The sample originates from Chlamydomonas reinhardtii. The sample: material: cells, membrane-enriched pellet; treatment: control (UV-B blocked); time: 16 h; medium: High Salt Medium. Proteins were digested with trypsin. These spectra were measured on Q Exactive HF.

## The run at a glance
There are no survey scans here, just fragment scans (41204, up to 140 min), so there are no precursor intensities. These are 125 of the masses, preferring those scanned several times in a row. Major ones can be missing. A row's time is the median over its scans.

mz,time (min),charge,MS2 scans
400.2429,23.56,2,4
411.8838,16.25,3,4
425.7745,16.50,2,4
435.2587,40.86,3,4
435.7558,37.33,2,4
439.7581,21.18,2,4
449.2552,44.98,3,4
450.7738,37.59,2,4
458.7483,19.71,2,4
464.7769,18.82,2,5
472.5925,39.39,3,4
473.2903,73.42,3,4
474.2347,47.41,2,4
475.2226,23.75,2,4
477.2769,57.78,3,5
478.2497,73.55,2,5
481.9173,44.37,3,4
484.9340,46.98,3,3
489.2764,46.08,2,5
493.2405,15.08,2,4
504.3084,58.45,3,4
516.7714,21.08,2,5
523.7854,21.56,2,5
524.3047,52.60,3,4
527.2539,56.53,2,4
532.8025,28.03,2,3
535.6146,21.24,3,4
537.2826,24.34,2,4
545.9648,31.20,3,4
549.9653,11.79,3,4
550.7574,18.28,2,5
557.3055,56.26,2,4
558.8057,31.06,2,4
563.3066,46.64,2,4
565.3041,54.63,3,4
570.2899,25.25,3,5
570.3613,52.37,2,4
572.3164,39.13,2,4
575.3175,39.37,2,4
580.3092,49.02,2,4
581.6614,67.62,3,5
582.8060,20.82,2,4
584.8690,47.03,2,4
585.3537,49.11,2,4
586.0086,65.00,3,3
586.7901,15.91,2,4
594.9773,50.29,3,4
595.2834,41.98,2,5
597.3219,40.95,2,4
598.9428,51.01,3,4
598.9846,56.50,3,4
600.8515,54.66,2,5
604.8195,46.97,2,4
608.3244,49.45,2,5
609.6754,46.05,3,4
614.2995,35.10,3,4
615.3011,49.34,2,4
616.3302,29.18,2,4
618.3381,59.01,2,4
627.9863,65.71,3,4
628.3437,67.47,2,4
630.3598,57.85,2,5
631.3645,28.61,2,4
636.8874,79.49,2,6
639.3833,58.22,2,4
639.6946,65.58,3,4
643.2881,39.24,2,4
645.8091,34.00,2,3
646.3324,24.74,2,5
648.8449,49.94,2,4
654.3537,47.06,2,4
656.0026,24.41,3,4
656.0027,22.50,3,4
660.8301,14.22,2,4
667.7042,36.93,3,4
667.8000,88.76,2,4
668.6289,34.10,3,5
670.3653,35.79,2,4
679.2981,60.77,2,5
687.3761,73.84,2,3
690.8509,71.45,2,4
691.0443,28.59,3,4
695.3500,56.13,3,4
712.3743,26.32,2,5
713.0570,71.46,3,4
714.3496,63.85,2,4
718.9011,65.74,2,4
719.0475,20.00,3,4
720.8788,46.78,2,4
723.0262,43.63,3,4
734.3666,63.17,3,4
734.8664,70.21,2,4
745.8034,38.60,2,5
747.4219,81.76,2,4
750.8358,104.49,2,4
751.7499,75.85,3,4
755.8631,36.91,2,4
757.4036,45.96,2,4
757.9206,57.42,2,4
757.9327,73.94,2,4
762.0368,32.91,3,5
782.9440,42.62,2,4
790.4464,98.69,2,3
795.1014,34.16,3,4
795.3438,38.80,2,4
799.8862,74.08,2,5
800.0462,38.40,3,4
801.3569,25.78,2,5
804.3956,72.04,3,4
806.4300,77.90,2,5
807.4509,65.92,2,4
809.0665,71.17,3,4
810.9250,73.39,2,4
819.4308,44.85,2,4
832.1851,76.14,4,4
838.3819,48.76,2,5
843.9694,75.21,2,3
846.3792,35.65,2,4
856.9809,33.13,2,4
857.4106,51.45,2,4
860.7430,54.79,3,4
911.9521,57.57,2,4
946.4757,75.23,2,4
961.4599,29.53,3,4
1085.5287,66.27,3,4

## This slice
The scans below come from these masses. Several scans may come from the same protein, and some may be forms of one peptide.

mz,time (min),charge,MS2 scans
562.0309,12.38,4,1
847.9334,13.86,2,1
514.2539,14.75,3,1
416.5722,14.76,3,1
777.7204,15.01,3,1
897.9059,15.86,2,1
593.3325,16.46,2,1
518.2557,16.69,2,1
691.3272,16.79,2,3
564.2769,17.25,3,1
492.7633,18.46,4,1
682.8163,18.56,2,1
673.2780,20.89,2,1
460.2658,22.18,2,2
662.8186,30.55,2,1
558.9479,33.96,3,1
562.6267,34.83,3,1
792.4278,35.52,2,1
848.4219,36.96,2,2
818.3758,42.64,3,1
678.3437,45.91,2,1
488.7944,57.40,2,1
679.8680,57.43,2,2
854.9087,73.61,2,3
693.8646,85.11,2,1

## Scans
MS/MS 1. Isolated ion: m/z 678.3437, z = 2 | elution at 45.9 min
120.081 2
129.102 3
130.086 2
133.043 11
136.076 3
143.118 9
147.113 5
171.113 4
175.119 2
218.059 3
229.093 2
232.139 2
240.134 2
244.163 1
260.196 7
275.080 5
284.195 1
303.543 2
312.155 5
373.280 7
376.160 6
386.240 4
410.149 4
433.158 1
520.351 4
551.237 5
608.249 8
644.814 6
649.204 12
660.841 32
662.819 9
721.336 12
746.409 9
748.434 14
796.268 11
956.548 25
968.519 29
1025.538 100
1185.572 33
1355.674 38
Possible sequences: {"GLC[+57.0215]GGYNNFIIK": "very strong"}
Explained peaks: 147.11 y1; 260.20 y2; 373.28 y3; 520.35 y4; 748.43 y6; 968.52 y8; 1025.54 y9; 1185.57 y10; 171.11 b2; 608.25 b6; 129.10 y1-H2O; 130.09 y1-NH3; 143.12 a2; 1355.67 prec; 218.06 internal C[+57.0215]G; 229.09 internal NN; 275.08 internal C[+57.0215]GG; 376.16 internal NNF; 120.08 imm F; 133.04 imm C(cam); 136.08 imm Y

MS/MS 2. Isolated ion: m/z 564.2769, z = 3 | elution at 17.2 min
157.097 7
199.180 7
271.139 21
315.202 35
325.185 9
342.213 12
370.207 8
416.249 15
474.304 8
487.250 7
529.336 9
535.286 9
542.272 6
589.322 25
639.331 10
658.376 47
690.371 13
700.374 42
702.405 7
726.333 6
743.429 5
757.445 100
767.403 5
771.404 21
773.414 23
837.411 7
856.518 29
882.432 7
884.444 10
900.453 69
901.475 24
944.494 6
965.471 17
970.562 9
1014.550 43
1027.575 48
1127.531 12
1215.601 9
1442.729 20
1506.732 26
Possible sequences: {"SPGYAHLQM[+15.9949]TDVISR": "strong"}
Explained peaks: 474.30 y4; 589.32 y5; 690.37 y6; 837.41 y7; 965.47 y8; 1215.60 y10; 1506.73 y13; 773.41 y7-CH4SO; 901.48 y8-CH4SO; 1014.55 y9-CH4SO; 1442.73 y13-CH4SO; 157.10 a2
Probable second peptide in the scan: VGNVVEITPAK, 2+, precursor 563.83. Ions: 271.14 b3; 315.20 y3; 370.21 b4; 416.25 y4; 529.34 y5; 658.38 y6; 757.45 y7; 1027.58 y10

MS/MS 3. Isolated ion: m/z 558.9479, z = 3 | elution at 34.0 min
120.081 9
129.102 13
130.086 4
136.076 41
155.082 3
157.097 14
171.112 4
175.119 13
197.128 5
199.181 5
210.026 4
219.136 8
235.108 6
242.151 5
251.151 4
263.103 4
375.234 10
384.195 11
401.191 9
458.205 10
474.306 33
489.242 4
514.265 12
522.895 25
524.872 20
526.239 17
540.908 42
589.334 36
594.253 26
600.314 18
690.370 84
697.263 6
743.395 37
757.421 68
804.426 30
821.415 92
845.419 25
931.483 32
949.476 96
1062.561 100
Relative to scan 2, the neutral mass is about 15.99 Da lighter. Shared peaks include scan 2's y4, y5 and y6. Moved by the same mass: scan 2's y7 to 821.42, y8 to 949.48.
Possible sequences: {"SPGYAHLQMTDVISR": "very strong"}
Explained peaks: 175.12 y1; 375.23 y3; 474.31 y4; 589.33 y5; 690.37 y6; 821.42 y7; 949.48 y8; 1062.56 y9; 600.31 y10²⁺; 458.21 b5-H2O; 157.10 a2; 155.08 internal PG; 235.11 internal YA; 242.15 internal LQ; 251.15 internal HL; 526.24 internal PGYAH; 136.08 imm Y

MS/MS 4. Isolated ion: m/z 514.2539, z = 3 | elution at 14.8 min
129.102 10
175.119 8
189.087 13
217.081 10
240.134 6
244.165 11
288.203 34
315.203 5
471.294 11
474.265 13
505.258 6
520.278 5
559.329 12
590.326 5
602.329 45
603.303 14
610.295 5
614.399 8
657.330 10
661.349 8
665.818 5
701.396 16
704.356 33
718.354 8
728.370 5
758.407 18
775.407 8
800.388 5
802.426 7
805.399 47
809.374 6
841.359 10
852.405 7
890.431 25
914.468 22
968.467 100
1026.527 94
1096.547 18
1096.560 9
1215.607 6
Possible sequences: {"SEVEKYTTEADLR": "very strong"}
Explained peaks: 175.12 y1; 288.20 y2; 474.27 y4; 603.30 y5; 704.36 y6; 805.40 y7; 968.47 y8; 1096.56 y9; 217.08 b2; 189.09 a2; 520.28 internal VEKY

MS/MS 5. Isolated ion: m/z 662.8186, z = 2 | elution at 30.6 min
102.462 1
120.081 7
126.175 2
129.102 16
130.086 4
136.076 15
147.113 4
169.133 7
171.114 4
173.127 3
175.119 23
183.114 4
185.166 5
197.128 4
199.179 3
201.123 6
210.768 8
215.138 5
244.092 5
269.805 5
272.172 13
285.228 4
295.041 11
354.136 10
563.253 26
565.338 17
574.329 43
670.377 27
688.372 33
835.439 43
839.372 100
Possible sequences: no peptide assigned

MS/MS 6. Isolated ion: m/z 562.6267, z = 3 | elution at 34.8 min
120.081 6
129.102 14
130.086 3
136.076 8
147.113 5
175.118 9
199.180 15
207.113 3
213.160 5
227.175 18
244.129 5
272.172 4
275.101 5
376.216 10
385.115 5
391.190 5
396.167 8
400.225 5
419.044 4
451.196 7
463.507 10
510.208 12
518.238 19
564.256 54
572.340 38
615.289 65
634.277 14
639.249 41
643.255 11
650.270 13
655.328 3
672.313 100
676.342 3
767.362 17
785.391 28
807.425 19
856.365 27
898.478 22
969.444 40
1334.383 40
Possible sequences: {"[-17.0265]-QFHNEKISFPVTQK": "very strong"}
Explained peaks: 147.11 y1; 376.22 y3; 572.34 y5; 396.17 b3; 510.21 b4; 639.25 b5; 129.10 y1-H2O; 130.09 y1-NH3; 120.08 imm F
Probable second peptide in the scan: IILIGPPGC[+57.0215]GK, 2+, precursor 562.83. Ions: 227.18 b2; 518.24 y5; 615.29 y6; 672.31 y7; 785.39 y8; 898.48 y9

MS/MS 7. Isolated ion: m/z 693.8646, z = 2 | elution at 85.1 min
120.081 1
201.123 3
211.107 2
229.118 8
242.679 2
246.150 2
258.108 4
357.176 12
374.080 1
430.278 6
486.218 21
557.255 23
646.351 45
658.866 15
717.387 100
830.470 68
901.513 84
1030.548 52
Possible sequences: {"[+27.9949]-SLQEALASELAAR": "strong"}
Explained peaks: 430.28 y4; 646.35 y6; 717.39 y7; 830.47 y8; 901.51 y9; 1030.55 y10; 229.12 b2; 357.18 b3; 486.22 b4; 557.26 b5; 211.11 b2-H2O; 201.12 a2; 258.11 internal QE

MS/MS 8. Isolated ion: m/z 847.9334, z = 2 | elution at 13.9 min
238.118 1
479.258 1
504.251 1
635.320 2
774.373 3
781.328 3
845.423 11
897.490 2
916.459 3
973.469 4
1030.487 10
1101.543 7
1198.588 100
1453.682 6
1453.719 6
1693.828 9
Possible sequences: {"GLAPSAPAGGAAGGGVAGGSGR": "strong"}
Explained peaks: 504.25 y6; 774.37 y10; 845.42 y11; 916.46 y12; 973.47 y13; 1030.49 y14; 1101.54 y15; 1198.59 y16; 635.32 y17²⁺; 1453.72 y19; 479.26 b6-H2O

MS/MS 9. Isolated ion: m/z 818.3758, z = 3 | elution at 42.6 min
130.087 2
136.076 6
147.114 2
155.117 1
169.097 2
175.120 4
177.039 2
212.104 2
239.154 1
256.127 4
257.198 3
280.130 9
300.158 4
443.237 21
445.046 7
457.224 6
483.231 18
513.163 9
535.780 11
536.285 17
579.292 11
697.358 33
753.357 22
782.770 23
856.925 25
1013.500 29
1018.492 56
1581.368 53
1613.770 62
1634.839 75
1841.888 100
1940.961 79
Possible sequences: {"DSYM[+15.9949]VEVEVAEDEPEDVAVRR": "strong"}
Explained peaks: 175.12 y1; 535.78 y9²⁺; 1613.77 y14; 856.93 y15²⁺; 1841.89 y16; 1940.96 y17; 513.16 b4; 300.16 internal EVA; 136.08 imm Y

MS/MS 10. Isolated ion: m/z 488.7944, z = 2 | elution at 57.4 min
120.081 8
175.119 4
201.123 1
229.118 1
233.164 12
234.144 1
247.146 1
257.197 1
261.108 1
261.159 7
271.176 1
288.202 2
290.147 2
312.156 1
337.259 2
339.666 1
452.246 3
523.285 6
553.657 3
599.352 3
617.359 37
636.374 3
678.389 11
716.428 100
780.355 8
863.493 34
Possible sequences: {"LFVESILR": "very strong"}
Explained peaks: 175.12 y1; 288.20 y2; 617.36 y5; 716.43 y6; 863.49 y7; 261.16 b2; 271.18 y2-NH3; 599.35 y5-H2O; 233.16 a2; 201.12 internal SI; 229.12 internal VE; 247.15 internal FV; 120.08 imm F

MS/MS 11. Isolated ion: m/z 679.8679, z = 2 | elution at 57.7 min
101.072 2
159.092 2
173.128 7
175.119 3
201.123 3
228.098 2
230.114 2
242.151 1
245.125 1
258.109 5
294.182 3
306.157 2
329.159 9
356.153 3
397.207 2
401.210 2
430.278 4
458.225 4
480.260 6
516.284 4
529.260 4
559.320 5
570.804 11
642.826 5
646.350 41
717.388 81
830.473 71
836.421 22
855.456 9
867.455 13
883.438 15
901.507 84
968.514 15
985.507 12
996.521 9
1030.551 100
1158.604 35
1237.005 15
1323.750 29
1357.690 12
Compared with scan 7, this peptide measures about 27.99 Da lighter. Shared peaks include scan 7's y4, y6, y7, y8, y9 and y10. Shifted by that mass: that scan's b2 to 201.12, b4 to 458.23, b5 to 529.26.
Possible sequences: {"SLQEALASELAAR": "very strong"}
Explained peaks: 175.12 y1; 430.28 y4; 559.32 y5; 646.35 y6; 717.39 y7; 830.47 y8; 901.51 y9; 1030.55 y10; 1158.60 y11; 201.12 b2; 458.23 b4; 529.26 b5; 570.80 y11-H2O²⁺; 173.13 a2; 230.11 internal QE-CO; 242.15 internal LQ; 258.11 internal QE; 101.07 imm Q

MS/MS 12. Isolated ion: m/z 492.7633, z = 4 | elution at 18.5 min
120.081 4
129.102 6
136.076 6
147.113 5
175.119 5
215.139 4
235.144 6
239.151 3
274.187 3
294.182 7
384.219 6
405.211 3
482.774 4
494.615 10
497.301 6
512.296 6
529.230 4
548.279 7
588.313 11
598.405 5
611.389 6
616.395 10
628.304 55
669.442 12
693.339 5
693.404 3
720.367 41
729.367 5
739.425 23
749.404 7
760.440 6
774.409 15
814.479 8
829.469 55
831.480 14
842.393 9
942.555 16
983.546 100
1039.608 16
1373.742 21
Possible sequences: {"VRQEDVDSPLC[+57.0215]AVRPVK": "very strong"}
Explained peaks: 147.11 y1; 598.41 y5; 669.44 y6; 829.47 y7; 942.56 y8; 1039.61 y9; 628.30 b5; 842.39 b7; 129.10 y1-H2O; 239.15 b2-NH3; 120.08 b2-NH3²⁺

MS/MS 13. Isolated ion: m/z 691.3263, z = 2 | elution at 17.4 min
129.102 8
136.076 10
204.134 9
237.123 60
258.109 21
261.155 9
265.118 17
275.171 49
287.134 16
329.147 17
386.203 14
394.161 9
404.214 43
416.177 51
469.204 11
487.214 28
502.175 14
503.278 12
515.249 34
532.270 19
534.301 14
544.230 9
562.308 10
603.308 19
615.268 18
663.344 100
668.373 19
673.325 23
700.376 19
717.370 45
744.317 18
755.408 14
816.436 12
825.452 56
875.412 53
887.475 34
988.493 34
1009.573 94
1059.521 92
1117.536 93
Possible sequences: {"TYELNEEEINK": "very strong"}
Explained peaks: 261.16 y2; 503.28 y4; 875.41 y7; 988.49 y8; 1117.54 y9; 265.12 b2; 394.16 b3; 129.10 y1-H2O; 237.12 a2; 502.18 internal NEEE; 136.08 imm Y

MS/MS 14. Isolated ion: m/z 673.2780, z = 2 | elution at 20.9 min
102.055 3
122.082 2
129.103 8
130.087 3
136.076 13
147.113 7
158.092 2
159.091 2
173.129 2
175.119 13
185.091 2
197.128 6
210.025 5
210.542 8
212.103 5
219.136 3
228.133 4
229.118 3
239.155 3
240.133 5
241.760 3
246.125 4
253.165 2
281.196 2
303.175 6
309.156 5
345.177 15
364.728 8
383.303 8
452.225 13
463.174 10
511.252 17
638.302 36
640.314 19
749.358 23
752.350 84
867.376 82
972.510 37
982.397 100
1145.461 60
Possible sequences: {"AEYDDNWNYR": "very strong"}
Explained peaks: 175.12 y1; 452.23 y3; 638.30 y4; 752.35 y5; 867.38 y6; 982.40 y7; 1145.46 y8; 158.09 y1-NH3; 102.06 imm E; 136.08 imm Y; 159.09 imm W

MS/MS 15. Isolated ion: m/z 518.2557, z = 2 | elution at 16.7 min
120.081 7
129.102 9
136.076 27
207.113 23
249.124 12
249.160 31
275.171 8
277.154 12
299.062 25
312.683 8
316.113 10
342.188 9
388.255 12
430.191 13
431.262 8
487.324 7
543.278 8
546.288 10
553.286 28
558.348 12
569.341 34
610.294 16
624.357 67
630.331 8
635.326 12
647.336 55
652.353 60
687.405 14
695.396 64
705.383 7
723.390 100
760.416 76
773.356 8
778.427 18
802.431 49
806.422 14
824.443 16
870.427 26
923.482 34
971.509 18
Possible sequences: {"ANRPNVAM[+15.9949]F": "very strong"}
Explained peaks: 342.19 b3; 553.29 b5; 652.35 b6; 723.39 b7; 870.43 b8; 249.12 y2-CH4SO; 635.33 b6-NH3; 705.38 b7-H2O; 806.42 b8-CH4SO; 624.36 a6; 695.40 a7; 120.08 imm F
Probable second peptide in the scan: AYDEAVLAGK, 2+, precursor 518.77. Ions: 275.17 y3; 388.26 y4; 487.32 y5; 687.41 y7; 802.43 y8

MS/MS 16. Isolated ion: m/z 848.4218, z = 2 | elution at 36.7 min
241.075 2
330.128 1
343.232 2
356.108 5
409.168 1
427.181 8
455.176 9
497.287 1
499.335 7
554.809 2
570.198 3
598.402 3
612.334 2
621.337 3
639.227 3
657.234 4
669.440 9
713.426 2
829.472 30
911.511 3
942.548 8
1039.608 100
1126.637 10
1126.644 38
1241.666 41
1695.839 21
Relative to scan 12, the neutral mass is about 272.20 Da lighter. Recurring here: that scan's y5, y6, y7, y8 and y9. Moved by the same mass: that scan's b5 to 356.11 (b3 here), b7 to 570.20 (b5 here).
Possible sequences: {"[-17.0265]-QEDVDSPLC[+57.0215]AVRPVK": "very strong"}
Explained peaks: 343.23 y3; 499.34 y4; 598.40 y5; 669.44 y6; 829.47 y7; 942.55 y8; 1039.61 y9; 1126.64 y10; 1241.67 y11; 621.34 y11²⁺; 356.11 b3; 455.18 b4; 570.20 b5; 657.23 b6; 612.33 y11-H2O²⁺; 639.23 b6-H2O; 427.18 a4; 1695.84 prec; 330.13 internal DVD

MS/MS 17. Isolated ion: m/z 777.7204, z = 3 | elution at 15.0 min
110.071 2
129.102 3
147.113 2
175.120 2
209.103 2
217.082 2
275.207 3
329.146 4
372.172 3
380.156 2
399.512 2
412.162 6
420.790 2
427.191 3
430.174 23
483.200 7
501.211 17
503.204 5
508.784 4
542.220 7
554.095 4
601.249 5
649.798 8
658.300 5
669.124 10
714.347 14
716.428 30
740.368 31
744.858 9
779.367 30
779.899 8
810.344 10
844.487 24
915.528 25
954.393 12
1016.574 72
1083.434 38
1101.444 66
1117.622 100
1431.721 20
Possible sequences: {"EYHAPTEGSELTTAQAEQLKK": "very strong"}
Explained peaks: 147.11 y1; 275.21 y2; 716.43 y6; 844.49 y7; 915.53 y8; 1016.57 y9; 508.78 y9²⁺; 1117.62 y10; 430.17 b3; 501.21 b4; 1101.44 b10; 658.30 b12²⁺; 129.10 y1-H2O; 412.16 b3-H2O; 483.20 b4-H2O; 810.34 b7-H2O; 954.39 b9-H2O; 1083.43 b10-H2O; 542.22 b10-H2O²⁺; 209.10 internal HA; 217.08 internal SE; 329.15 internal QAE; 601.25 internal PTEGSE; 110.07 imm H

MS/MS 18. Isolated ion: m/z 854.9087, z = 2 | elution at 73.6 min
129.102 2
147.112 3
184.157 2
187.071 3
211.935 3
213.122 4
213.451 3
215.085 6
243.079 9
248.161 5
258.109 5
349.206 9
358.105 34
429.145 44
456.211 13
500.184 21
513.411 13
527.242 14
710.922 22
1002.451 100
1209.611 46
Possible sequences: {"C[+39.9949]VDAADDEIFKLTTK": "moderate"}
Explained peaks: 147.11 y1; 248.16 y2; 349.21 y3; 243.08 b2; 358.11 b3; 429.15 b4; 500.18 b5; 129.10 y1-H2O; 215.09 a2; 258.11 internal DAA

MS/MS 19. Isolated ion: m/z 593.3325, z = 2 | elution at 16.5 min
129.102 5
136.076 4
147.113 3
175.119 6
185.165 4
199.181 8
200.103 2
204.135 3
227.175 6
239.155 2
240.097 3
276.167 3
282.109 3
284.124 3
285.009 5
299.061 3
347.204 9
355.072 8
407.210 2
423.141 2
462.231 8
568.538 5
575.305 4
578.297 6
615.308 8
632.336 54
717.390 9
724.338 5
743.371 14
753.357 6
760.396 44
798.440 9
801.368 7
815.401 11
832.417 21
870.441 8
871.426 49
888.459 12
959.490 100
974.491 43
Possible sequences: {"LLAQQGLDATR": "very strong"}
Explained peaks: 175.12 y1; 276.17 y2; 347.20 y3; 462.23 y4; 632.34 y6; 760.40 y7; 888.46 y8; 959.49 y9; 227.18 b2; 615.31 y6-NH3; 743.37 y7-NH3; 870.44 y8-H2O; 871.43 y8-NH3; 199.18 a2; 200.10 internal AQ

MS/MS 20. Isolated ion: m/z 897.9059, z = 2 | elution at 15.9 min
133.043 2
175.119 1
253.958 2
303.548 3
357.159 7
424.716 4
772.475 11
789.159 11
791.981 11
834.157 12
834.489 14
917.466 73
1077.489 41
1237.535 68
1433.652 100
Possible sequences: {"TVC[+57.0215]PVC[+57.0215]C[+57.0215]PGSSATIER selected as M+1": "strong"}
Explained peaks: 175.12 y1; 917.47 y9; 1077.49 y10; 1237.54 y11; 1433.65 y13; 357.16 internal VC[+57.0215]P; 133.04 imm C(cam)

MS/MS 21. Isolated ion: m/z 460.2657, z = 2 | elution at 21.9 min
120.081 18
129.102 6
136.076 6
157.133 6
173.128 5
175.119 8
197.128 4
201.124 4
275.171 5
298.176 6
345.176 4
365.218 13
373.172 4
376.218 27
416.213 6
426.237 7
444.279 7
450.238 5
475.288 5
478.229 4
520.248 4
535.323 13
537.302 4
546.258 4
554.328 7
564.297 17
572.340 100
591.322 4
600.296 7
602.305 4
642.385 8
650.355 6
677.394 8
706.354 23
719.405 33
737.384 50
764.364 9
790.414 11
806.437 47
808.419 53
Possible sequences: {"ISFPVTQK": "very strong"}
Explained peaks: 275.17 y2; 376.22 y3; 475.29 y4; 572.34 y5; 719.41 y6; 806.44 y7; 201.12 b2; 129.10 y1-H2O; 554.33 y5-H2O; 173.13 a2; 197.13 internal PV; 298.18 internal PVT; 426.24 internal PVTQ; 120.08 imm F

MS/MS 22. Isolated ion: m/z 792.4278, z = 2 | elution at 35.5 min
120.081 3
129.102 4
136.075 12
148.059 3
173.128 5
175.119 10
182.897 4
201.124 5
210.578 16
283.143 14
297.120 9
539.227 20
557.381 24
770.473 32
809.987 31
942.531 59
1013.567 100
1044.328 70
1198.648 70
Possible sequences: {"SLGQGQAGDNVGLLVR": "strong"}
Explained peaks: 175.12 y1; 557.38 y5; 770.47 y7; 942.53 y9; 1013.57 y10; 1198.65 y12; 201.12 b2; 173.13 a2

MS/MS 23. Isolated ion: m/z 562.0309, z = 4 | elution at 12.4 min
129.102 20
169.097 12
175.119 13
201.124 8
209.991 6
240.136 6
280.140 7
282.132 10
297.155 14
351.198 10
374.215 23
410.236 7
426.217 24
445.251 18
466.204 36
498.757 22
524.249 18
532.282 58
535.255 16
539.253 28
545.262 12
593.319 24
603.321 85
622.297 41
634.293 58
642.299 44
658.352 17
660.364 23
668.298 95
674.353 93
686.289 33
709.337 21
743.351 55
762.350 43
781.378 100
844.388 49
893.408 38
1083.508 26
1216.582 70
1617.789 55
Possible sequences: {"AAHGEPAQPAVTATVTTTN[+0.9840]GGHR": "strong"}
Explained peaks: 175.12 y1; 426.22 y4; 642.30 y6; 743.35 y7; 844.39 y8; 1216.58 y12; 280.14 b3; 466.20 b5; 282.13 b6²⁺; 634.29 b7; 762.35 b8; 297.16 internal PAQ

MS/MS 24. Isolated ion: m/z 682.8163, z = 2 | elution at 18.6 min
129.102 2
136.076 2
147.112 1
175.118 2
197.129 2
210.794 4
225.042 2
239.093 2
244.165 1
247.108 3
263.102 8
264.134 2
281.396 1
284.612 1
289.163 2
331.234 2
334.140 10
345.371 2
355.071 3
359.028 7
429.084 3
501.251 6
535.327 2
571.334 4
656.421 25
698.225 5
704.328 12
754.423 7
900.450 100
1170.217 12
Possible sequences: {"FDAMPVAQSENR": "very strong"}
Explained peaks: 175.12 y1; 289.16 y2; 704.33 y6; 900.45 y8; 263.10 b2; 334.14 b3; 197.13 internal PV

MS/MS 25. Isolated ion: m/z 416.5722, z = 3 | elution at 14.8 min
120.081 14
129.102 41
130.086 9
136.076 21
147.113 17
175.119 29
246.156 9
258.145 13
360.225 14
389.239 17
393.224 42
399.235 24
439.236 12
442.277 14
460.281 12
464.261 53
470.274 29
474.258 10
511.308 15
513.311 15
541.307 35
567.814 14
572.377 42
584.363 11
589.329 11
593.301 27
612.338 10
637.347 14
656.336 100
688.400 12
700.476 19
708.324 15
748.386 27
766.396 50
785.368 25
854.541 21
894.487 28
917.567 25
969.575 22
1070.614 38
Possible sequences: {"ITDAM[+15.9949]KLVAAAK": "strong"}
Explained peaks: 147.11 y1; 360.23 y4; 572.38 y6; 700.48 y7; 567.81 y11²⁺; 129.10 y1-H2O; 130.09 y1-NH3; 969.58 y10-CH4SO; 612.34 b6-CH4SO
Probable second peptide in the scan: RLEAADEAFAR, 3+, precursor 416.88. Ions: 175.12 y1; 246.16 y2; 393.22 y3; 399.24 b3; 464.26 y4; 470.27 b4; 541.31 b5; 593.30 y5; 656.34 b6

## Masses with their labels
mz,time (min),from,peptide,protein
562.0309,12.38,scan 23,AAHGEPAQPAVTATVTTTN[+0.9840]GGHR,3-ketoacyl-CoA synthase (A0A2K3CQF4)
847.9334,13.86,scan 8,GLAPSAPAGGAAGGGVAGGSGR,Nuclear pore protein (A0A2K3CQ27)
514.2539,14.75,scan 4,SEVEKYTTEADLR,Uncharacterized protein (A8JDP6)
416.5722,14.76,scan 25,ITDAM[+15.9949]KLVAAAK,ATPC
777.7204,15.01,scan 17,EYHAPTEGSELTTAQAEQLKK,V-type proton ATPase subunit C (A8HYU2)
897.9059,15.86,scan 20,TVC[+57.0215]PVC[+57.0215]C[+57.0215]PGSSATIER selected as M+1,DNA-directed RNA polymerase subunit beta (A0A2K3DJ39)
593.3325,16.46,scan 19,LLAQQGLDATR,Nuclear pore protein (A0A2K3CQ27)
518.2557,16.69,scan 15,ANRPNVAM[+15.9949]F,60S ribosomal protein L18a (A8HN50)
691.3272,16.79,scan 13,TYELNEEEINK,Uncharacterized protein (A8JDP6)
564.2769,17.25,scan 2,SPGYAHLQM[+15.9949]TDVISR,NADH dehydrogenase subunit 7 (Q6V9A8)
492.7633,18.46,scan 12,VRQEDVDSPLC[+57.0215]AVRPVK,ATPC
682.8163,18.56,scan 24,FDAMPVAQSENR,26S proteasome non-ATPase regulatory subunit 2 homolog (A0A2K3CVU3)
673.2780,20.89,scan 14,AEYDDNWNYR,Saccharopine dehydrogenase NADP binding domain-containing protein (A8JF72)
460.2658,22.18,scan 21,ISFPVTQK,60S ribosomal protein L18a (A8HN50)
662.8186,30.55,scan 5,unlabelled,-
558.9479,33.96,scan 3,SPGYAHLQMTDVISR,NADH dehydrogenase subunit 7 (Q6V9A8)
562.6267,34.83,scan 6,[-17.0265]-QFHNEKISFPVTQK,60S ribosomal protein L18a (A8HN50)
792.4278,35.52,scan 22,SLGQGQAGDNVGLLVR,Elongation factor Tu (A0A2K3DML6)
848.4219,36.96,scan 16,[-17.0265]-QEDVDSPLC[+57.0215]AVRPVK,ATPC
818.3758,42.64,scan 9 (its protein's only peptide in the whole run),DSYM[+15.9949]VEVEVAEDEPEDVAVRR,Uncharacterized protein (A8HPN4) (rests on one peptide)
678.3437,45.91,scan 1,GLC[+57.0215]GGYNNFIIK,ATPC
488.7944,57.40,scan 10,LFVESILR,V-type proton ATPase subunit C (A8HYU2)
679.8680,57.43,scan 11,SLQEALASELAAR,ATPC
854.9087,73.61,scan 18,C[+39.9949]VDAADDEIFKLTTK (uncertain),"ATPC, if the peptide is right"
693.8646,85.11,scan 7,[+27.9949]-SLQEALASELAAR,ATPC

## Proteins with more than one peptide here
- Scans 1, 7, 11, 12, 16 and 25: 5 peptides of ATP synthase gamma chain, chloroplastic (ATPC, P12113). These scans cover residues 53-64, 93-109, 121-132 and 300-312 of its 358 residues. Scan 18 may belong here too.
- Scans 4 and 13: 2 peptides of Uncharacterized protein (CHLRE_12g493950v5, A8JDP6). These scans cover residues 85-95 and 98-110 of its 164 residues.
- Scans 6, 15 and 21: 3 peptides of 60S ribosomal protein L18a (CHLRE_01g047750v5, A8HN50). These scans cover residues 146-159 and 174-182 of its 182 residues.
- Scans 8 and 19: 2 peptides of Nuclear pore protein (CHLRE_17g717800v5, A0A2K3CQ27). These scans cover residues 60-70 and 265-286 of its 952 residues.
- Scans 10 and 17: 2 peptides of V-type proton ATPase subunit C (CHLRE_06g250250v5, A8HYU2). These scans cover residues 245-265 and 297-304 of its 373 residues.